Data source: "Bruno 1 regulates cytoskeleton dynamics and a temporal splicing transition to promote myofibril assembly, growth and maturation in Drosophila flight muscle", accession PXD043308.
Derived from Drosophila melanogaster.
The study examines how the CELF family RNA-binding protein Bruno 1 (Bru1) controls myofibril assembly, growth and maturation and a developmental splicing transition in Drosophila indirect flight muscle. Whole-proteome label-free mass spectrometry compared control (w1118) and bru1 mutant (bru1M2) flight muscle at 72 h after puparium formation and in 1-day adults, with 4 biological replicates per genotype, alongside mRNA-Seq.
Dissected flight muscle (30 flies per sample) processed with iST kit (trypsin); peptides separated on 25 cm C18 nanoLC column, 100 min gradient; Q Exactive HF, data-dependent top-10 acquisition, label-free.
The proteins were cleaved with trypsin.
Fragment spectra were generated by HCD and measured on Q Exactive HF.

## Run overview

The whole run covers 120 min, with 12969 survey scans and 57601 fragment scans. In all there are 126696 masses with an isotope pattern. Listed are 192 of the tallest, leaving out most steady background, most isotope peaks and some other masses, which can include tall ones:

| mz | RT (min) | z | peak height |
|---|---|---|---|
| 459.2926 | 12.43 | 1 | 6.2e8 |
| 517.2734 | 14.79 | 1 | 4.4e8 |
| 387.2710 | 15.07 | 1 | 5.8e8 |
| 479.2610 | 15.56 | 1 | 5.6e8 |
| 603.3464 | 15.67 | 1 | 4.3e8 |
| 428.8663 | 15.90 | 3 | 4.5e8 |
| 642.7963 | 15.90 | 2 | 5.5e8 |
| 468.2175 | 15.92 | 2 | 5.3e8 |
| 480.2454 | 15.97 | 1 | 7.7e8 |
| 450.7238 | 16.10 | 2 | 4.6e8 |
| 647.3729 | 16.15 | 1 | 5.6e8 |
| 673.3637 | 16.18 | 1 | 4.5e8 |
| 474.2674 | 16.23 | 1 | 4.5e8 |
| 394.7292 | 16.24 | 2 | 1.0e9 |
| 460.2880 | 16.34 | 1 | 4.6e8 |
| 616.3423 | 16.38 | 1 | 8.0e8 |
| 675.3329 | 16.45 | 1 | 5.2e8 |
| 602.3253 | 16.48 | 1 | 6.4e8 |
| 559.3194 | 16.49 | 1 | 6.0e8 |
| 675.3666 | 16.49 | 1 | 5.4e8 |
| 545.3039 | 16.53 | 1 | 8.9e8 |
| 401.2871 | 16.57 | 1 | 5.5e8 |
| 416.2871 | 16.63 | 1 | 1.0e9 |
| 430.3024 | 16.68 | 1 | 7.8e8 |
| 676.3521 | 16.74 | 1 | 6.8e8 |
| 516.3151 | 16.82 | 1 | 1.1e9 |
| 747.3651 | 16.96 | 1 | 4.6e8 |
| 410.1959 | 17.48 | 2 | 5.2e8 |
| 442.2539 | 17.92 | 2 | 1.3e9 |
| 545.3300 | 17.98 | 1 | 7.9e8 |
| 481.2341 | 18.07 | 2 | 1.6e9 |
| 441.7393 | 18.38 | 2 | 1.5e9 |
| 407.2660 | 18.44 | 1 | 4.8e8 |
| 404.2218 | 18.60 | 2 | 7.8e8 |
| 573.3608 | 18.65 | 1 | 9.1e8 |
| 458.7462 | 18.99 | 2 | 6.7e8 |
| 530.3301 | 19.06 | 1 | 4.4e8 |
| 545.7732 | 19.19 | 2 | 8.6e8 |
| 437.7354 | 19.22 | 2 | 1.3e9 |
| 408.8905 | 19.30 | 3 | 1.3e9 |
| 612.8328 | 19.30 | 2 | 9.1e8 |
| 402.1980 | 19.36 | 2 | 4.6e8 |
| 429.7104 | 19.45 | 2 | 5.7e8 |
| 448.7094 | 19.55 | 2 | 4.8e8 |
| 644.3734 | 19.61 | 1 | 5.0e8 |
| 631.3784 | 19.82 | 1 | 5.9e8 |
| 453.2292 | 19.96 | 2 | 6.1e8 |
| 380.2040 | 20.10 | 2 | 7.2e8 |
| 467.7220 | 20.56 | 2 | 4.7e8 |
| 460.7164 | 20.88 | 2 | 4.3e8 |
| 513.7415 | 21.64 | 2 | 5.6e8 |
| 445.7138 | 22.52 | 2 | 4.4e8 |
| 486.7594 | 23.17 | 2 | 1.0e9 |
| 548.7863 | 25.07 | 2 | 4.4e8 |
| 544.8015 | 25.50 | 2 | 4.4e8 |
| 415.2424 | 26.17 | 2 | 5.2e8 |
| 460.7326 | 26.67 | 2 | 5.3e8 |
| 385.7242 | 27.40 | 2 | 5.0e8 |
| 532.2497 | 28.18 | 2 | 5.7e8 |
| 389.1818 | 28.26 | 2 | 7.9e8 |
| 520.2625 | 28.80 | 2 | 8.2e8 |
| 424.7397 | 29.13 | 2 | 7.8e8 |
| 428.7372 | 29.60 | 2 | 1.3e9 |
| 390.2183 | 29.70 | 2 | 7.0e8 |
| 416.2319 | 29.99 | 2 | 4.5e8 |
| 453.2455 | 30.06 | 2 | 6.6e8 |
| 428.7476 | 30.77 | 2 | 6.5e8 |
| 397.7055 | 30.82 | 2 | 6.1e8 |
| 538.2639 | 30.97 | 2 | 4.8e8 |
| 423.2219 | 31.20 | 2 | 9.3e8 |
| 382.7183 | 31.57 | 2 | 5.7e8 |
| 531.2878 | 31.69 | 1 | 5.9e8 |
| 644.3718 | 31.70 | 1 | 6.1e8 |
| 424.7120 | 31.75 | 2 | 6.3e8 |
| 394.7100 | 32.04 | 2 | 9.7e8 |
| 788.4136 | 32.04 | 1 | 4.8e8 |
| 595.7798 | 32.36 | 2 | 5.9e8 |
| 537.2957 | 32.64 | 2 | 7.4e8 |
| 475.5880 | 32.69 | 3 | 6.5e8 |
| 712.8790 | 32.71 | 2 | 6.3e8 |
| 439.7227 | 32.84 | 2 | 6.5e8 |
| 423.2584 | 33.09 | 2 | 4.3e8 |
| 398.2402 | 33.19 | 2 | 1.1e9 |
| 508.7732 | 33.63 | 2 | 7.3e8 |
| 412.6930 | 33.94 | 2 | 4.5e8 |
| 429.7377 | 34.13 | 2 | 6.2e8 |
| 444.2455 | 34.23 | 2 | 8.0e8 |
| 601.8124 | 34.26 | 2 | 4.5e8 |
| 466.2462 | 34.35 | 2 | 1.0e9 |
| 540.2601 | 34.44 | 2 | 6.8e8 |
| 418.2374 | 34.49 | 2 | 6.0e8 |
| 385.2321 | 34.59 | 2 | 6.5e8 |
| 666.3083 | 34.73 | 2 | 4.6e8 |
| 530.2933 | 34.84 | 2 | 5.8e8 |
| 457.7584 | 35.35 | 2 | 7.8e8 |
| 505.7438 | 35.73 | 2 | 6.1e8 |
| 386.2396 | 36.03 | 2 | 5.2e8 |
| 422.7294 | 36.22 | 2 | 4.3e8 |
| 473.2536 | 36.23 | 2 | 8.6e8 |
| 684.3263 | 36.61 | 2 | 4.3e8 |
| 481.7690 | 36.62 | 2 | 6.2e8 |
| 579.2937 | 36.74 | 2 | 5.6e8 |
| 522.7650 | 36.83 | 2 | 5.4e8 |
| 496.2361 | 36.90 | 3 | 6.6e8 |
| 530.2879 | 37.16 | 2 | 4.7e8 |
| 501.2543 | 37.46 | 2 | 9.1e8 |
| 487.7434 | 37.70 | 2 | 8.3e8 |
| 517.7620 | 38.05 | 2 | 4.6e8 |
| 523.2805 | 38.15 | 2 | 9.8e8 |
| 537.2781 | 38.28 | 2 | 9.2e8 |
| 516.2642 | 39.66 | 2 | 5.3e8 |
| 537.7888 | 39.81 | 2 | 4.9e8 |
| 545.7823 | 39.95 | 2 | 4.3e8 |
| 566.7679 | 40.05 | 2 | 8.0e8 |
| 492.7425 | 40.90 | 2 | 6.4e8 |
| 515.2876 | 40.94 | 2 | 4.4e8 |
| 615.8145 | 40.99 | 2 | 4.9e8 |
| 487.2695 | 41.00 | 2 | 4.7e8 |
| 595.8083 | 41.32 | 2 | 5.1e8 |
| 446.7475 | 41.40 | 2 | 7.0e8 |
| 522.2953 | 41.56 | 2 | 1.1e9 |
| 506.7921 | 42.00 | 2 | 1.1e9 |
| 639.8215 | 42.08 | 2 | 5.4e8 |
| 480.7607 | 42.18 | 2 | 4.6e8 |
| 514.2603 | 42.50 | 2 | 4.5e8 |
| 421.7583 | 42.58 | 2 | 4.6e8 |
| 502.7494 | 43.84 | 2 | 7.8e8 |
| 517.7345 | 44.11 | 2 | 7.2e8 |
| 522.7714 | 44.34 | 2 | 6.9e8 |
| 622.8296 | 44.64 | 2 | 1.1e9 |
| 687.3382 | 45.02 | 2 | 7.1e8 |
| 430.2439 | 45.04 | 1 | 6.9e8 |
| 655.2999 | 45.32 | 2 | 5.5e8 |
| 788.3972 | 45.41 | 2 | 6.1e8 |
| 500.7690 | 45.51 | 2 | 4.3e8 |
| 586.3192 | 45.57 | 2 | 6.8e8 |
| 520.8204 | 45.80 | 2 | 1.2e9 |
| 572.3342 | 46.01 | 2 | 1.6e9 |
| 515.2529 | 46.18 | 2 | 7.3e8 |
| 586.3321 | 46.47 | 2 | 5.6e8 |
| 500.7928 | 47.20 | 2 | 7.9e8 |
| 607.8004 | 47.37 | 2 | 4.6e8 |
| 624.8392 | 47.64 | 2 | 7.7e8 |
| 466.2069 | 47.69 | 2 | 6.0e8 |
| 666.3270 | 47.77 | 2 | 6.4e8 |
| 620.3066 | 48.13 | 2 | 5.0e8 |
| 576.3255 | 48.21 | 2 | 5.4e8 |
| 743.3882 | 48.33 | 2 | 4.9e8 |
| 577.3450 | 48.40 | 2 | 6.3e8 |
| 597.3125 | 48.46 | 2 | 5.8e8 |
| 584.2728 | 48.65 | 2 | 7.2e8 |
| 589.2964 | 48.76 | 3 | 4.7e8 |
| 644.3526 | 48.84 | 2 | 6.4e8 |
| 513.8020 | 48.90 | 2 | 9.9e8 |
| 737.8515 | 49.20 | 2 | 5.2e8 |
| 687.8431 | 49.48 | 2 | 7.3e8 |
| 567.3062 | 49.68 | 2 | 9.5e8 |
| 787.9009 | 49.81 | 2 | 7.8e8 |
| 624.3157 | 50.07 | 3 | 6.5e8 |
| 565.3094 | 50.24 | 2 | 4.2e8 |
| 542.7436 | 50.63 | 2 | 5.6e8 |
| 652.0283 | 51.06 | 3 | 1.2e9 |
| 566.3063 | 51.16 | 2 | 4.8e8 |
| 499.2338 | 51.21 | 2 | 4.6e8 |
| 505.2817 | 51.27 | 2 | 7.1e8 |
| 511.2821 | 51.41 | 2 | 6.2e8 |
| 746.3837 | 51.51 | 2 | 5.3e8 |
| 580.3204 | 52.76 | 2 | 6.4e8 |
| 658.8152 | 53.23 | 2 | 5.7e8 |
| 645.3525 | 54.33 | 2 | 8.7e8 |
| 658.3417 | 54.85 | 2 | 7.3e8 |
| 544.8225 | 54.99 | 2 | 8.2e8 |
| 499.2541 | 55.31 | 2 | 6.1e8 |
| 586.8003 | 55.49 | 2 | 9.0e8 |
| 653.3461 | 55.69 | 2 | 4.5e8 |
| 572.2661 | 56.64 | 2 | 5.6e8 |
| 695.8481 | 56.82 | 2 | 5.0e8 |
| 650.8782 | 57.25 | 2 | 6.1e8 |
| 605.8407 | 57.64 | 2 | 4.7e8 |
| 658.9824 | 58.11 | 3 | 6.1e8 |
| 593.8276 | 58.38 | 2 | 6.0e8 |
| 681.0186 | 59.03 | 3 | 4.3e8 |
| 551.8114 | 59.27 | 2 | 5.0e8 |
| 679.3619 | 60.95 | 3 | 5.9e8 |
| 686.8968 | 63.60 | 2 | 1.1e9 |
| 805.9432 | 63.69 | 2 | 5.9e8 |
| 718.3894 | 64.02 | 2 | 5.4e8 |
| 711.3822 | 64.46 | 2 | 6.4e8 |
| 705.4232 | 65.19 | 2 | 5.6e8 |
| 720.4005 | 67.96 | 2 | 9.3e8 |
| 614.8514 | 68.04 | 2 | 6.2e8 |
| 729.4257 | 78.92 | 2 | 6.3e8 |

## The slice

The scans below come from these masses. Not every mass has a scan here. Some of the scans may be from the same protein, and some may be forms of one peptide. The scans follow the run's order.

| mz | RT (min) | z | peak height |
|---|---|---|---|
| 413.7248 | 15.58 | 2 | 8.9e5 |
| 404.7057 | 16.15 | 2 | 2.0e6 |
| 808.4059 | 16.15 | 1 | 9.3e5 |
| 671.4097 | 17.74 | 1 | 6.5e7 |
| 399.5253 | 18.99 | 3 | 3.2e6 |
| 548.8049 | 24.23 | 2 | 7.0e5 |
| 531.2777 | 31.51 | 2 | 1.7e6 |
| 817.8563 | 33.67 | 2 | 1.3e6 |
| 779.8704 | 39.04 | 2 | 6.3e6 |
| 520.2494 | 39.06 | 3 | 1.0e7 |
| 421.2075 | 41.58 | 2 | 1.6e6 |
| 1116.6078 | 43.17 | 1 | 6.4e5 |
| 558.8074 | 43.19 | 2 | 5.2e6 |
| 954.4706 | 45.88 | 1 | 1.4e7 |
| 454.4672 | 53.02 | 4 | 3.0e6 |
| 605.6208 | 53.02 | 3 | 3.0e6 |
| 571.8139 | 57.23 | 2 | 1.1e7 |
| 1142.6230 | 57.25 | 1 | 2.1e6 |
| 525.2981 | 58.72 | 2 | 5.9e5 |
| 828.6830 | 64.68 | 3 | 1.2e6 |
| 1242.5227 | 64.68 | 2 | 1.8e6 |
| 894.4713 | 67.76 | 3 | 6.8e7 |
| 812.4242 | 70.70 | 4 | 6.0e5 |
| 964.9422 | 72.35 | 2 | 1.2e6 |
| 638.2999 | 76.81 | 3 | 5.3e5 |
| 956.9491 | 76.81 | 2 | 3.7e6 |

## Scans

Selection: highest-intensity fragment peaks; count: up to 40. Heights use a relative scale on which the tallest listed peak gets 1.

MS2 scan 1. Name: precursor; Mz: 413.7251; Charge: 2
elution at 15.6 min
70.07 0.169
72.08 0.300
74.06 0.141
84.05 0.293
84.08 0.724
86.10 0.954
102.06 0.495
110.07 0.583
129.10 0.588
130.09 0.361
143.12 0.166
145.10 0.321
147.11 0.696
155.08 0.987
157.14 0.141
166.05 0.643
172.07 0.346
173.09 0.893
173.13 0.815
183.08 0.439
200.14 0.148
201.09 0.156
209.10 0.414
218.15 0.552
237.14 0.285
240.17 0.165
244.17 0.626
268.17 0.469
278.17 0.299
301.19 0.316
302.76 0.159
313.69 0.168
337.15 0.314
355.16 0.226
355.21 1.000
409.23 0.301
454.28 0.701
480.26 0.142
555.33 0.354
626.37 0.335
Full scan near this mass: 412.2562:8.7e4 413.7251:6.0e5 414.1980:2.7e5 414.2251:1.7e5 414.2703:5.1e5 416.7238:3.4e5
Likeliest peptide: EAATVHAK [0.99]
What each peak is: immonium V at 72.08, immonium T at 74.06, immonium E-H2O at 84.05, immonium K-NH3 at 84.08, a1+ at 102.06, immonium H at 110.07, y1-H2O+ at 129.10, y1-NH3+ at 130.09, y1+ at 147.11, a2+ at 173.09, b2-H2O+ at 183.08, y2-H2O+ at 200.14, b2+ at 201.09, int. HA at 209.10, y2+ at 218.15, int. VH at 237.14, y5++ at 278.17, y6++ at 313.69, b4-H2O+ at 355.16, y3+ at 355.21, y4+ at 454.28, y5+ at 555.33, y6+ at 626.37

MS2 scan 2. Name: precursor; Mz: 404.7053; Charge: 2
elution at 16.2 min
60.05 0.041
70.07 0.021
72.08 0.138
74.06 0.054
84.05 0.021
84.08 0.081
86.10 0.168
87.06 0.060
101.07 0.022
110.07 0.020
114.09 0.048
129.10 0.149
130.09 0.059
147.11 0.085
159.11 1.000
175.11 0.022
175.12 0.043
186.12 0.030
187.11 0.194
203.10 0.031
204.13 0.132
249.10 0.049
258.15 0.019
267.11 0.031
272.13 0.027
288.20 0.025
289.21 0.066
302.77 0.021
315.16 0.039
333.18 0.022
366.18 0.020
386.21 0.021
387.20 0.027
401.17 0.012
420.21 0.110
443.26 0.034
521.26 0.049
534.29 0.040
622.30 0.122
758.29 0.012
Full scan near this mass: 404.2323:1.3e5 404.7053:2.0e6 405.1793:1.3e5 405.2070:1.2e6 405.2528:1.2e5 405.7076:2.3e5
Likeliest peptide: SVTTSEGK [0.99]
What each peak is: a1+ at 60.05, immonium V at 72.08, immonium T at 74.06, immonium E-H2O at 84.05, immonium K-NH3 at 84.08, y1-H2O+ at 129.10, y1-NH3+ at 130.09, y1+ at 147.11, a2+ at 159.11, int. TT-CO at 175.11, y2-H2O+ at 186.12, b2+ at 187.11, int. TT at 203.10, y2+ at 204.13, y3-H2O+ at 315.16, y3+ at 333.18, y4+ at 420.21, y5+ at 521.26, y6+ at 622.30

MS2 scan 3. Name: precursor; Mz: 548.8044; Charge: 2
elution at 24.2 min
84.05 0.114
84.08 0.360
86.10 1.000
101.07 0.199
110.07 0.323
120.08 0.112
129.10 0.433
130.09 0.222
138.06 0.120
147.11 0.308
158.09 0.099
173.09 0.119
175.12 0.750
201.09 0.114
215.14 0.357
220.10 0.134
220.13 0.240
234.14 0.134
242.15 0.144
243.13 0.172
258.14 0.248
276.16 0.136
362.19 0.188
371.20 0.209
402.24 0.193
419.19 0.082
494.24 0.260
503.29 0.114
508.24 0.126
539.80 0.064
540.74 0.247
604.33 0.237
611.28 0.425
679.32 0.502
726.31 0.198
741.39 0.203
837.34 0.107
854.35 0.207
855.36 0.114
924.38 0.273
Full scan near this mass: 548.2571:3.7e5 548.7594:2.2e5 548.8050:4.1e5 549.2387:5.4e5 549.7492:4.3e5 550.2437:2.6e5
Likeliest peptide: EIIHTTPASK [0.99]
What each peak is: immonium E-H2O at 84.05, immonium K-NH3 at 84.08, immonium L/I at 86.10, immonium H at 110.07, y1-H2O+ at 129.10, y1-NH3+ at 130.09, y1+ at 147.11, a2+ at 215.14, y2+ at 234.14, b2+ at 243.13, y7-H2O++ at 362.19, y7++ at 371.20, y4+ at 402.24, y5+ at 503.29, precursor-H2O++ at 539.80, y6+ at 604.33, y7+ at 741.39

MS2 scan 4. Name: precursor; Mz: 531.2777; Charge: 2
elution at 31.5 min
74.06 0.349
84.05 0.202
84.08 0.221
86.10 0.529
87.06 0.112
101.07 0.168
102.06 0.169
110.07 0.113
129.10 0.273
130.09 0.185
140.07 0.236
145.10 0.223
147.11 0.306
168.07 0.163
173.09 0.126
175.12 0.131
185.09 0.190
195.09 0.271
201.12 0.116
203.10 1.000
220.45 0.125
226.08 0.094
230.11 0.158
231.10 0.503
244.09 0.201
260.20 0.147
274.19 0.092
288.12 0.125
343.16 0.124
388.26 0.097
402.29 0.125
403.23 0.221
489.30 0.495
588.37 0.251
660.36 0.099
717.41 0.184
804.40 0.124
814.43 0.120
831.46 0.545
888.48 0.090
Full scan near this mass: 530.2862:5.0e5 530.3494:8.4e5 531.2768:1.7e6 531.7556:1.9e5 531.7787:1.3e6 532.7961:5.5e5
Likeliest peptide: TENEVTQLK [0.99]
What each peak is: a1+ at 74.06, immonium E-H2O at 84.05, immonium K-NH3 at 84.08, immonium L/I at 86.10, immonium N at 87.06, immonium Q at 101.07, immonium E at 102.06, y1-H2O+ at 129.10, y1-NH3+ at 130.09, y1+ at 147.11, int. VT at 201.12, a2+ at 203.10, int. EN-H2O at 226.08, int. TQ at 230.11, b2+ at 231.10, int. EN at 244.09, y2+ at 260.20, int. NEV at 343.16, y3+ at 388.26, y4+ at 489.30, y5+ at 588.37, y6+ at 717.41, y7-NH3+ at 814.43, y7+ at 831.46

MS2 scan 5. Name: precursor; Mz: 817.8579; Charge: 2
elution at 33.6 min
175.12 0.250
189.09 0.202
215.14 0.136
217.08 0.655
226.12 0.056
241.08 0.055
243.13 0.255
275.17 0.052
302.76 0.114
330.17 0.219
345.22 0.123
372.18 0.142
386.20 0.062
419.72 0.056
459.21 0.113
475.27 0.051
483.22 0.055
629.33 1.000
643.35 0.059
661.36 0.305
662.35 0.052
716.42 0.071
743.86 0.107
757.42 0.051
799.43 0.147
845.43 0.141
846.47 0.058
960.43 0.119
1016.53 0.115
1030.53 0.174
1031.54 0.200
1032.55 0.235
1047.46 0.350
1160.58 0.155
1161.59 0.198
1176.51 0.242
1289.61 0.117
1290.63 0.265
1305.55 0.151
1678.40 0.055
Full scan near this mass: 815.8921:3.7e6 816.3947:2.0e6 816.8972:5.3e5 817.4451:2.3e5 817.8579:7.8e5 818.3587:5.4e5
Likeliest peptide: SELEESDTDPQEQK [0.99]
What each peak is: a2+ at 189.09, int. EL-CO at 215.14, b2+ at 217.08, int. PQ at 226.12, int. EL at 243.13, y2+ at 275.17, b3+ at 330.17, int. ELE at 372.18, y3-H2O+ at 386.20, b4+ at 459.21, y5+ at 629.33, y8+ at 960.43, y9+ at 1047.46, y10+ at 1176.51, y11+ at 1305.55

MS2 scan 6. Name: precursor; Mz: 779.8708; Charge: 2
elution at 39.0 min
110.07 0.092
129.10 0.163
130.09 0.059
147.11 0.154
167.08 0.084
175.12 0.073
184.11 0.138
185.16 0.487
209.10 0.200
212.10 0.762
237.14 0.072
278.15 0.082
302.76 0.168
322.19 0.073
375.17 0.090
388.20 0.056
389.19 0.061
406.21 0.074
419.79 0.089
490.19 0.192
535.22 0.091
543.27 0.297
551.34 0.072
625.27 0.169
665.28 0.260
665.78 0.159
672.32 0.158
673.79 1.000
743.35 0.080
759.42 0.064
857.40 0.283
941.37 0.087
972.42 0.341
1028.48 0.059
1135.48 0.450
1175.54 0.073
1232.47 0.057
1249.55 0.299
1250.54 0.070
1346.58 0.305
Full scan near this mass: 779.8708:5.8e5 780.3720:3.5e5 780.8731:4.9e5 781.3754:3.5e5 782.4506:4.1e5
Likeliest peptide: LVPNYDNAEHQMK [0.99]
What each peak is: immonium H at 110.07, y1-H2O+ at 129.10, y1-NH3+ at 130.09, y1+ at 147.11, int. PN-CO at 184.11, a2+ at 185.16, int. PN at 212.10, y2+ at 278.15, int. PNY at 375.17, y3-H2O+ at 388.20, y3-NH3+ at 389.19, y3+ at 406.21, int. PNYD at 490.19, y4+ at 543.27, y10++ at 625.27, y11-NH3++ at 665.28, y5+ at 672.32, y11++ at 673.79, y6+ at 743.35, y7+ at 857.40, y8+ at 972.42, y9+ at 1135.48, y10+ at 1249.55, y11+ at 1346.58

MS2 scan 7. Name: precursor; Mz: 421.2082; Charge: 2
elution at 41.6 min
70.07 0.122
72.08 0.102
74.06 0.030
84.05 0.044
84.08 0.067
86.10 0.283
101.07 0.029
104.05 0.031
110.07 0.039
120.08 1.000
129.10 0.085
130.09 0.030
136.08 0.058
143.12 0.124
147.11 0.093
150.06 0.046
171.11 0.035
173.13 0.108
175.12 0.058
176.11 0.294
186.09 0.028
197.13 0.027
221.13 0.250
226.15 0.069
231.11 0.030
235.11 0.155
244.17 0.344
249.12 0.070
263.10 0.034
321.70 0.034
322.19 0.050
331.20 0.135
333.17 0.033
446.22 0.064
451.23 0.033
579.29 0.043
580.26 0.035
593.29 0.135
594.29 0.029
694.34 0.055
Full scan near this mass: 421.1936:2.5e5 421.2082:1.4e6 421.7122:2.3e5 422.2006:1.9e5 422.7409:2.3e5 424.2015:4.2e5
Likeliest peptide: FTFDSPK [0.99]
What each peak is: immonium P at 70.07, immonium T at 74.06, immonium K-NH3 at 84.08, immonium F at 120.08, y1-H2O+ at 129.10, y1-NH3+ at 130.09, y1+ at 147.11, a2+ at 221.13, y2-H2O+ at 226.15, b2-H2O+ at 231.11, int. FD-CO at 235.11, y2+ at 244.17, b2+ at 249.12, int. FD at 263.10, y3+ at 331.20, y4+ at 446.22, y5+ at 593.29, y6+ at 694.34

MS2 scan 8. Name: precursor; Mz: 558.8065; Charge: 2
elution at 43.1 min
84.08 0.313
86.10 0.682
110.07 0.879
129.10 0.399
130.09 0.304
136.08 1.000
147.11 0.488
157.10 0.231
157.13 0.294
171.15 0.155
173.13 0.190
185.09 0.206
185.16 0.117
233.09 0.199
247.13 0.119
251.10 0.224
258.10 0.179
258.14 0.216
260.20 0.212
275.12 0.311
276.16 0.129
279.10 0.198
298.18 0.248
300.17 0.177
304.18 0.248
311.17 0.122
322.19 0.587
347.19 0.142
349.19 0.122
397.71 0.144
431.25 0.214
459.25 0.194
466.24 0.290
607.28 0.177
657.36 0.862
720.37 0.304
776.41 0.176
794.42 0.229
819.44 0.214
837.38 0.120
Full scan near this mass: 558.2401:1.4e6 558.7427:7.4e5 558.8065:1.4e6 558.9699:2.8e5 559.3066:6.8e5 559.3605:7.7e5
Likeliest peptide: SPLVLSC[Carbamidomethyl]NVK [0.99]
What each peak is: immonium K-NH3 at 84.08, immonium L/I at 86.10, y1-H2O+ at 129.10, y1-NH3+ at 130.09, y1+ at 147.11, a2+ at 157.10, b2+ at 185.09, b3+ at 298.18, y5+ at 607.28, y6+ at 720.37, y7+ at 819.44

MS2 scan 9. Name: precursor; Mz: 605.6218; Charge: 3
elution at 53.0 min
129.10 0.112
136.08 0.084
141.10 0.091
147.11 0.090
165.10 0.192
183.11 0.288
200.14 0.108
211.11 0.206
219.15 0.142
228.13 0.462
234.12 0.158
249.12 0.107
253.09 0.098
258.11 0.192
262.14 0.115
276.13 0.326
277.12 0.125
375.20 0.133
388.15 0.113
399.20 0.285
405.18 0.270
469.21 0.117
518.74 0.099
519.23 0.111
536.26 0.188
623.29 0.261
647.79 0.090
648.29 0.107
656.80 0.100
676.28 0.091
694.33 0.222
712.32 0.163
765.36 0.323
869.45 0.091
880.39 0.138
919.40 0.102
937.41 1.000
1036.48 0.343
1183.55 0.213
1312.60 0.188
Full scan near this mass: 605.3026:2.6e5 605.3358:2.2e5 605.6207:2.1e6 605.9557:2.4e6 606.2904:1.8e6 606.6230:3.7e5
Likeliest peptide: INFQEFVGDAASHHDK [0.99]
What each peak is: y1-H2O+ at 129.10, y1+ at 147.11, a2+ at 200.14, b2-NH3+ at 211.11, b2+ at 228.13, int. HD at 253.09, int. QE at 258.11, int. FQ at 276.13, b3+ at 375.20, y3+ at 399.20, int. FQE at 405.18, y9++ at 469.21, y10++ at 518.74, y4-NH3+ at 519.23, y4+ at 536.26, y5+ at 623.29, y12-H2O++ at 647.79, y12-NH3++ at 648.29, y12++ at 656.80, y6+ at 694.33, y13-NH3++ at 712.32, y7+ at 765.36, y8+ at 880.39, y9-H2O+ at 919.40, y9+ at 937.41, y10+ at 1036.48, y11+ at 1183.55, y12+ at 1312.60

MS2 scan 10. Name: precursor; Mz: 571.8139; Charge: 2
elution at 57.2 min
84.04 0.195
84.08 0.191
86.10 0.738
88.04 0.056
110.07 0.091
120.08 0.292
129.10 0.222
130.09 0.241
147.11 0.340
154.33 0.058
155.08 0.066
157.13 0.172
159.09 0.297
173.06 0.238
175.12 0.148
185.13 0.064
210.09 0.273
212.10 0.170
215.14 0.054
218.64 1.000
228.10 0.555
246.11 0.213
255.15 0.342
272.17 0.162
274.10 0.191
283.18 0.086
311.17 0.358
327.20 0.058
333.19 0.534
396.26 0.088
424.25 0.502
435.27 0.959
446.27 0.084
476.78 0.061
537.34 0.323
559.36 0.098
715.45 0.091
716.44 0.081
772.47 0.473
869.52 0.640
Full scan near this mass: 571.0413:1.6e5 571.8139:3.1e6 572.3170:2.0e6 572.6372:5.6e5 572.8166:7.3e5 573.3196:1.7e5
Likeliest peptide: DGTPGGVLIWK [0.99]
What each peak is: immonium K-NH3 at 84.08, immonium L/I at 86.10, a1+ at 88.04, y1-H2O+ at 129.10, y1-NH3+ at 130.09, y1+ at 147.11, int. PG at 155.08, immonium W at 159.09, b2+ at 173.06, int. PGG at 212.10, a3+ at 246.11, b3+ at 274.10, int. PGGV at 311.17, int. GGVL at 327.20, y2+ at 333.19, int. PGGVL at 424.25, y8++ at 435.27, y3+ at 446.27, y9-H2O++ at 476.78, int. PGGVLI at 537.34, y4+ at 559.36, y6+ at 715.45, y7+ at 772.47, y8+ at 869.52

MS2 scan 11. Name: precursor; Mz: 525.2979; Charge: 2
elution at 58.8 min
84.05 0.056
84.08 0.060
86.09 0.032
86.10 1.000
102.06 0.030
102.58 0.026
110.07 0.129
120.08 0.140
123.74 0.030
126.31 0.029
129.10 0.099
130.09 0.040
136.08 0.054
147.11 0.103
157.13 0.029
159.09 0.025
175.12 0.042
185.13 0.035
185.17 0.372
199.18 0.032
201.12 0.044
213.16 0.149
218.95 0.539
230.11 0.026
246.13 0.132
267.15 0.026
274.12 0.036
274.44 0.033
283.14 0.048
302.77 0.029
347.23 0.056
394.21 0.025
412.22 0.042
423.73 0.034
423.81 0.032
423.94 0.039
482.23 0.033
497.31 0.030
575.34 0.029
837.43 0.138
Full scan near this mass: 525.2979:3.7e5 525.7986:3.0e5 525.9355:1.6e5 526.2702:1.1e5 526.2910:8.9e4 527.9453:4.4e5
Likeliest peptide: IVFDDLSLK [0.40]
What each peak is: immonium K-NH3 at 84.08, immonium L/I at 86.10, immonium F at 120.08, y1-H2O+ at 129.10, y1-NH3+ at 130.09, y1+ at 147.11, a2+ at 185.17, int. LS at 201.12, b2+ at 213.16, y3+ at 347.23, y5+ at 575.34, y7+ at 837.43

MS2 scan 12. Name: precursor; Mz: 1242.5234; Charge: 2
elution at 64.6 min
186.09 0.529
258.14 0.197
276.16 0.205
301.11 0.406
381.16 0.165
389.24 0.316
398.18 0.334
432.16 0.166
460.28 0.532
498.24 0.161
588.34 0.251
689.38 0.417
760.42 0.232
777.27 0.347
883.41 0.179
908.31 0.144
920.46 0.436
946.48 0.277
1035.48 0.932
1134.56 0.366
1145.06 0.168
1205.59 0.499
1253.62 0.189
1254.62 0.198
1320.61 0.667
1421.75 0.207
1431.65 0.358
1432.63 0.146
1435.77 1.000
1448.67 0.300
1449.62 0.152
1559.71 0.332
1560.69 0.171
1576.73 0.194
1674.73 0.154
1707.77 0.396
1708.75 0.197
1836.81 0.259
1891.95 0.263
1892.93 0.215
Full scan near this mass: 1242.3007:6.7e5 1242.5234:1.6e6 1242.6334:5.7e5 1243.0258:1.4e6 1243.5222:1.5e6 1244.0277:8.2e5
Likeliest peptide: NADMSEEMQQDAVDC[Carbamidomethyl]ATQALEK [0.99]
What each peak is: b2+ at 186.09, y2-H2O+ at 258.14, y2+ at 276.16, b3+ at 301.11, y3+ at 389.24, b4+ at 432.16, y4+ at 460.28, y5+ at 588.34, y6+ at 689.38, y7+ at 760.42, b7+ at 777.27, b8+ at 908.31, y8+ at 920.46, y9+ at 1035.48, y10+ at 1134.56, y11+ at 1205.59, y12+ at 1320.61, y13-NH3+ at 1431.65, y13+ at 1448.67, y14-NH3+ at 1559.71, y14+ at 1576.73, y15+ at 1707.77, y16+ at 1836.81

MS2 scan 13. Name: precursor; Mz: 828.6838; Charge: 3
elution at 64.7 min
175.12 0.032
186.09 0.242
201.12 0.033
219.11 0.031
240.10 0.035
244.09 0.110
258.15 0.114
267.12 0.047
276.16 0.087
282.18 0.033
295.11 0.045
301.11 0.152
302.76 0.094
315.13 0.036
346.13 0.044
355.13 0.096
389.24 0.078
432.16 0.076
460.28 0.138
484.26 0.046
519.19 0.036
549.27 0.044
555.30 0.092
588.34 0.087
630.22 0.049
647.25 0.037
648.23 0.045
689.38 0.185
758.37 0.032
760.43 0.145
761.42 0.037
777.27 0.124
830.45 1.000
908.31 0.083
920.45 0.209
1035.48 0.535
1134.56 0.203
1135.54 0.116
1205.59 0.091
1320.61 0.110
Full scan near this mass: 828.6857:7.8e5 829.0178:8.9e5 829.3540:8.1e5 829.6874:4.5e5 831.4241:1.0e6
The same neutral mass as scan 12, at another charge and at about the same time. Shared peaks include that scan's y5+, y6+, y7+, y8+, y9+, y10+, y11+ and y12+.
Likeliest peptide: NADMSEEMQQDAVDC[Carbamidomethyl]ATQALEK [0.99]
What each peak is: b2+ at 186.09, int. QD at 244.09, y2-H2O+ at 258.15, y2+ at 276.16, b3+ at 301.11, int. QDA at 315.13, int. SEE at 346.13, y3+ at 389.24, b4+ at 432.16, y4+ at 460.28, b5+ at 519.19, y5+ at 588.34, b6-H2O+ at 630.22, b6+ at 648.23, y6+ at 689.38, y7+ at 760.43, b7+ at 777.27, b8+ at 908.31, y8+ at 920.45, y9+ at 1035.48, y10+ at 1134.56, y11+ at 1205.59, y12+ at 1320.61

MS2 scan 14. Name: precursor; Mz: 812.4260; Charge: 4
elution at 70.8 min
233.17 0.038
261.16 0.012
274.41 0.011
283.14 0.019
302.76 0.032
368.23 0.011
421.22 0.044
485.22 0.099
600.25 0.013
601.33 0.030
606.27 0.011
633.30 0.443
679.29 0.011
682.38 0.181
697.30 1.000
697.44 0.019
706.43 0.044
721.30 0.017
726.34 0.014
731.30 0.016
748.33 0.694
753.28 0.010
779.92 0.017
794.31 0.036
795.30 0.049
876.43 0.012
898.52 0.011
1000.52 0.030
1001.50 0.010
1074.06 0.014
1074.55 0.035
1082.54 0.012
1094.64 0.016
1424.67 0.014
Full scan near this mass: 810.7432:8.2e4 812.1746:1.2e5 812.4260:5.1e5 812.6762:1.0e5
Likeliest peptide: FILKPDDNGVPNAILTLDNVTLDDRGEYK picked at isotope +1 [0.45]; else FILKPDDN[Deamidated]GVPNAILTLDNVTLDDRGEYK [0.15]
Either deamidation, or the instrument picked a heavier isotope.
What each peak is (top candidate): a2+ at 233.17, b2+ at 261.16, b9+ at 1000.52, y19++ at 1074.06, b10-NH3+ at 1082.54, y12+ at 1424.67

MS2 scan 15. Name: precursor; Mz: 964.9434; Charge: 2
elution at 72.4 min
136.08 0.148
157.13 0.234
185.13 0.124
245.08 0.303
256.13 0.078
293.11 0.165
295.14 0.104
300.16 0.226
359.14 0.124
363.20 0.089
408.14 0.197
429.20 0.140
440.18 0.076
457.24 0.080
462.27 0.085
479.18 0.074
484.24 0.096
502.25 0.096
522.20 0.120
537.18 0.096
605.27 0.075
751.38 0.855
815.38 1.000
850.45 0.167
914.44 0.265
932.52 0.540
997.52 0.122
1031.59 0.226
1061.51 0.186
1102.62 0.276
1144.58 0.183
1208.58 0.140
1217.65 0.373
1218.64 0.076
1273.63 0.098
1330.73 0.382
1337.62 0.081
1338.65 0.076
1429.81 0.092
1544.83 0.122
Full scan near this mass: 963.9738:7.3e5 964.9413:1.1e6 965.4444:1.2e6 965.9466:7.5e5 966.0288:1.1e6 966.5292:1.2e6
Likeliest peptide: AIDEYEFFVPNM[Oxidation]YFK [0.99]
What each peak is: immonium Y at 136.08, a2+ at 157.13, b2+ at 185.13, b3+ at 300.16, int. PNM[Oxidation] at 359.14, int. DEY at 408.14, b4+ at 429.20, int. YEF at 440.18, y3+ at 457.24, int. PNM[Oxidation]Y at 522.20, int. DEYE at 537.18, y6-CH4SO+ at 751.38, y6+ at 815.38, y7-CH4SO+ at 850.45, y7+ at 914.44, y8-CH4SO+ at 997.52, y8+ at 1061.51, y9-CH4SO+ at 1144.58, y9+ at 1208.58, y10-CH4SO+ at 1273.63, y10+ at 1337.62

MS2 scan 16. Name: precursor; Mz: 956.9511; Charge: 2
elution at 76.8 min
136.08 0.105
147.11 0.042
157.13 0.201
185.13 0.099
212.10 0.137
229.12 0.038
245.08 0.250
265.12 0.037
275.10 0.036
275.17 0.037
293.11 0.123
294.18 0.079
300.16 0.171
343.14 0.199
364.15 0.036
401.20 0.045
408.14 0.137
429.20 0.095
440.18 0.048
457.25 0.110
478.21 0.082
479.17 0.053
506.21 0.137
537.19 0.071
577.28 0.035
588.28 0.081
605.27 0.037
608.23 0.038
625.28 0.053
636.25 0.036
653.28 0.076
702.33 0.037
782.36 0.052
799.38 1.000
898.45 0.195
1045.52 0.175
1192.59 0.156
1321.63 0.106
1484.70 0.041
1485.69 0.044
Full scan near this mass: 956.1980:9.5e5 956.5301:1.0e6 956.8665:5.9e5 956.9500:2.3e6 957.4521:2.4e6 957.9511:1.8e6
Against scan 15, this peptide measures about 15.98 Da lighter. Recurring here: that scan's b2+, b3+, b4+ and y3+. Moved by the same mass: that scan's y6+ to 799.38, y7+ to 898.45, y8+ to 1045.52, y9+ to 1192.59, y10+ to 1321.63.
Likeliest peptide: AIDEYEFFVPNMYFK [0.90]
What each peak is: immonium Y at 136.08, y1+ at 147.11, a2+ at 157.13, b2+ at 185.13, int. PN at 212.10, int. ID at 229.12, int. DE at 245.08, int. EY-CO at 265.12, int. EY-H2O at 275.10, int. EY at 293.11, y2+ at 294.18, b3+ at 300.16, int. PNM at 343.14, a4+ at 401.20, int. DEY at 408.14, b4+ at 429.20, int. YEF at 440.18, y3+ at 457.25, int. PNMY at 506.21, int. DEYE at 537.19, y4+ at 588.28, int. PNMYF at 653.28, y5+ at 702.33, y6-NH3+ at 782.36, y6+ at 799.38, y7+ at 898.45, y8+ at 1045.52, y9+ at 1192.59, y10+ at 1321.63, y11+ at 1484.70, y11+ iso1 at 1485.69

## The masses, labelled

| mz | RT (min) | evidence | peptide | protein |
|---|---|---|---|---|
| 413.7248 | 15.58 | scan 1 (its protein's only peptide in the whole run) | EAATVHAK | pzg (rests on one peptide) |
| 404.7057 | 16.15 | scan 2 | SVTTSEGK | LD44267p (Q9VI53) |
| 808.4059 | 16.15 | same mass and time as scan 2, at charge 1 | SVTTSEGK | LD44267p (Q9VI53) |
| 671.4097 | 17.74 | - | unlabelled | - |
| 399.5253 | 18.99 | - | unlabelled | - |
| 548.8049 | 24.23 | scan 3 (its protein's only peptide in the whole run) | EIIHTTPASK | firl (rests on one peptide) |
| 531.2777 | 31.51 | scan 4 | TENEVTQLK | LD44267p (Q9VI53) |
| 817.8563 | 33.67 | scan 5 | SELEESDTDPQEQK | Bsg |
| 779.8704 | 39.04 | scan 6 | LVPNYDNAEHQMK | Bsg |
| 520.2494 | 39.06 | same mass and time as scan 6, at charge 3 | LVPNYDNAEHQMK | Bsg |
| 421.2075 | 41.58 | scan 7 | FTFDSPK | LD44267p (Q9VI53) |
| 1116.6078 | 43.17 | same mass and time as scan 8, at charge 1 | SPLVLSC[Carbamidomethyl]NVK | Bsg |
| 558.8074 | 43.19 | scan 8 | SPLVLSC[Carbamidomethyl]NVK | Bsg |
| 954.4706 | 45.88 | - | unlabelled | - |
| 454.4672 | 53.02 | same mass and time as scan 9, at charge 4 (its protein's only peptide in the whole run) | INFQEFVGDAASHHDK | Reticulocalbin-3 (Q7K1W8) (rests on one peptide) |
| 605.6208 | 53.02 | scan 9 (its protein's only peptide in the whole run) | INFQEFVGDAASHHDK | Reticulocalbin-3 (Q7K1W8) (rests on one peptide) |
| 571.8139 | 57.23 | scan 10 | DGTPGGVLIWK | Bsg |
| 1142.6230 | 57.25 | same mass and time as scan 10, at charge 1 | DGTPGGVLIWK | Bsg |
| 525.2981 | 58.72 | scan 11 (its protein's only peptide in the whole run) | IVFDDLSLK (only a guess) | Mrp5, if the peptide is right (rests on one peptide) |
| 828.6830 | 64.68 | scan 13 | NADMSEEMQQDAVDC[Carbamidomethyl]ATQALEK | ctp (or a close relative) |
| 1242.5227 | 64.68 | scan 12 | NADMSEEMQQDAVDC[Carbamidomethyl]ATQALEK | ctp (or a close relative) |
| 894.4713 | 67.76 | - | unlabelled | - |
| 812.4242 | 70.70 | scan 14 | FILKPDDNGVPNAILTLDNVTLDDRGEYK picked at isotope +1 (only a guess) | Bsg, if the peptide is right |
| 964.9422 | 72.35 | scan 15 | AIDEYEFFVPNM[Oxidation]YFK | Lsp1beta |
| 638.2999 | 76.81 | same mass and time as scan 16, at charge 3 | AIDEYEFFVPNMYFK | Lsp1beta |
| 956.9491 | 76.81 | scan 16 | AIDEYEFFVPNMYFK | Lsp1beta |

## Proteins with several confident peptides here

- Scans 2, 4 and 7: 3 peptides of LD44267p (Dmel\CG1105, Q9VI53). These scans cover residues 29-35 and 57-73 of its 422 residues.
- Scans 5, 6, 8 and 10: 4 peptides of Basigin, isoform G (Bsg, Q7KTJ7). These scans cover residues 402-414, 420-440 and 628-641 of its 648 residues. Scan 14 may belong here too.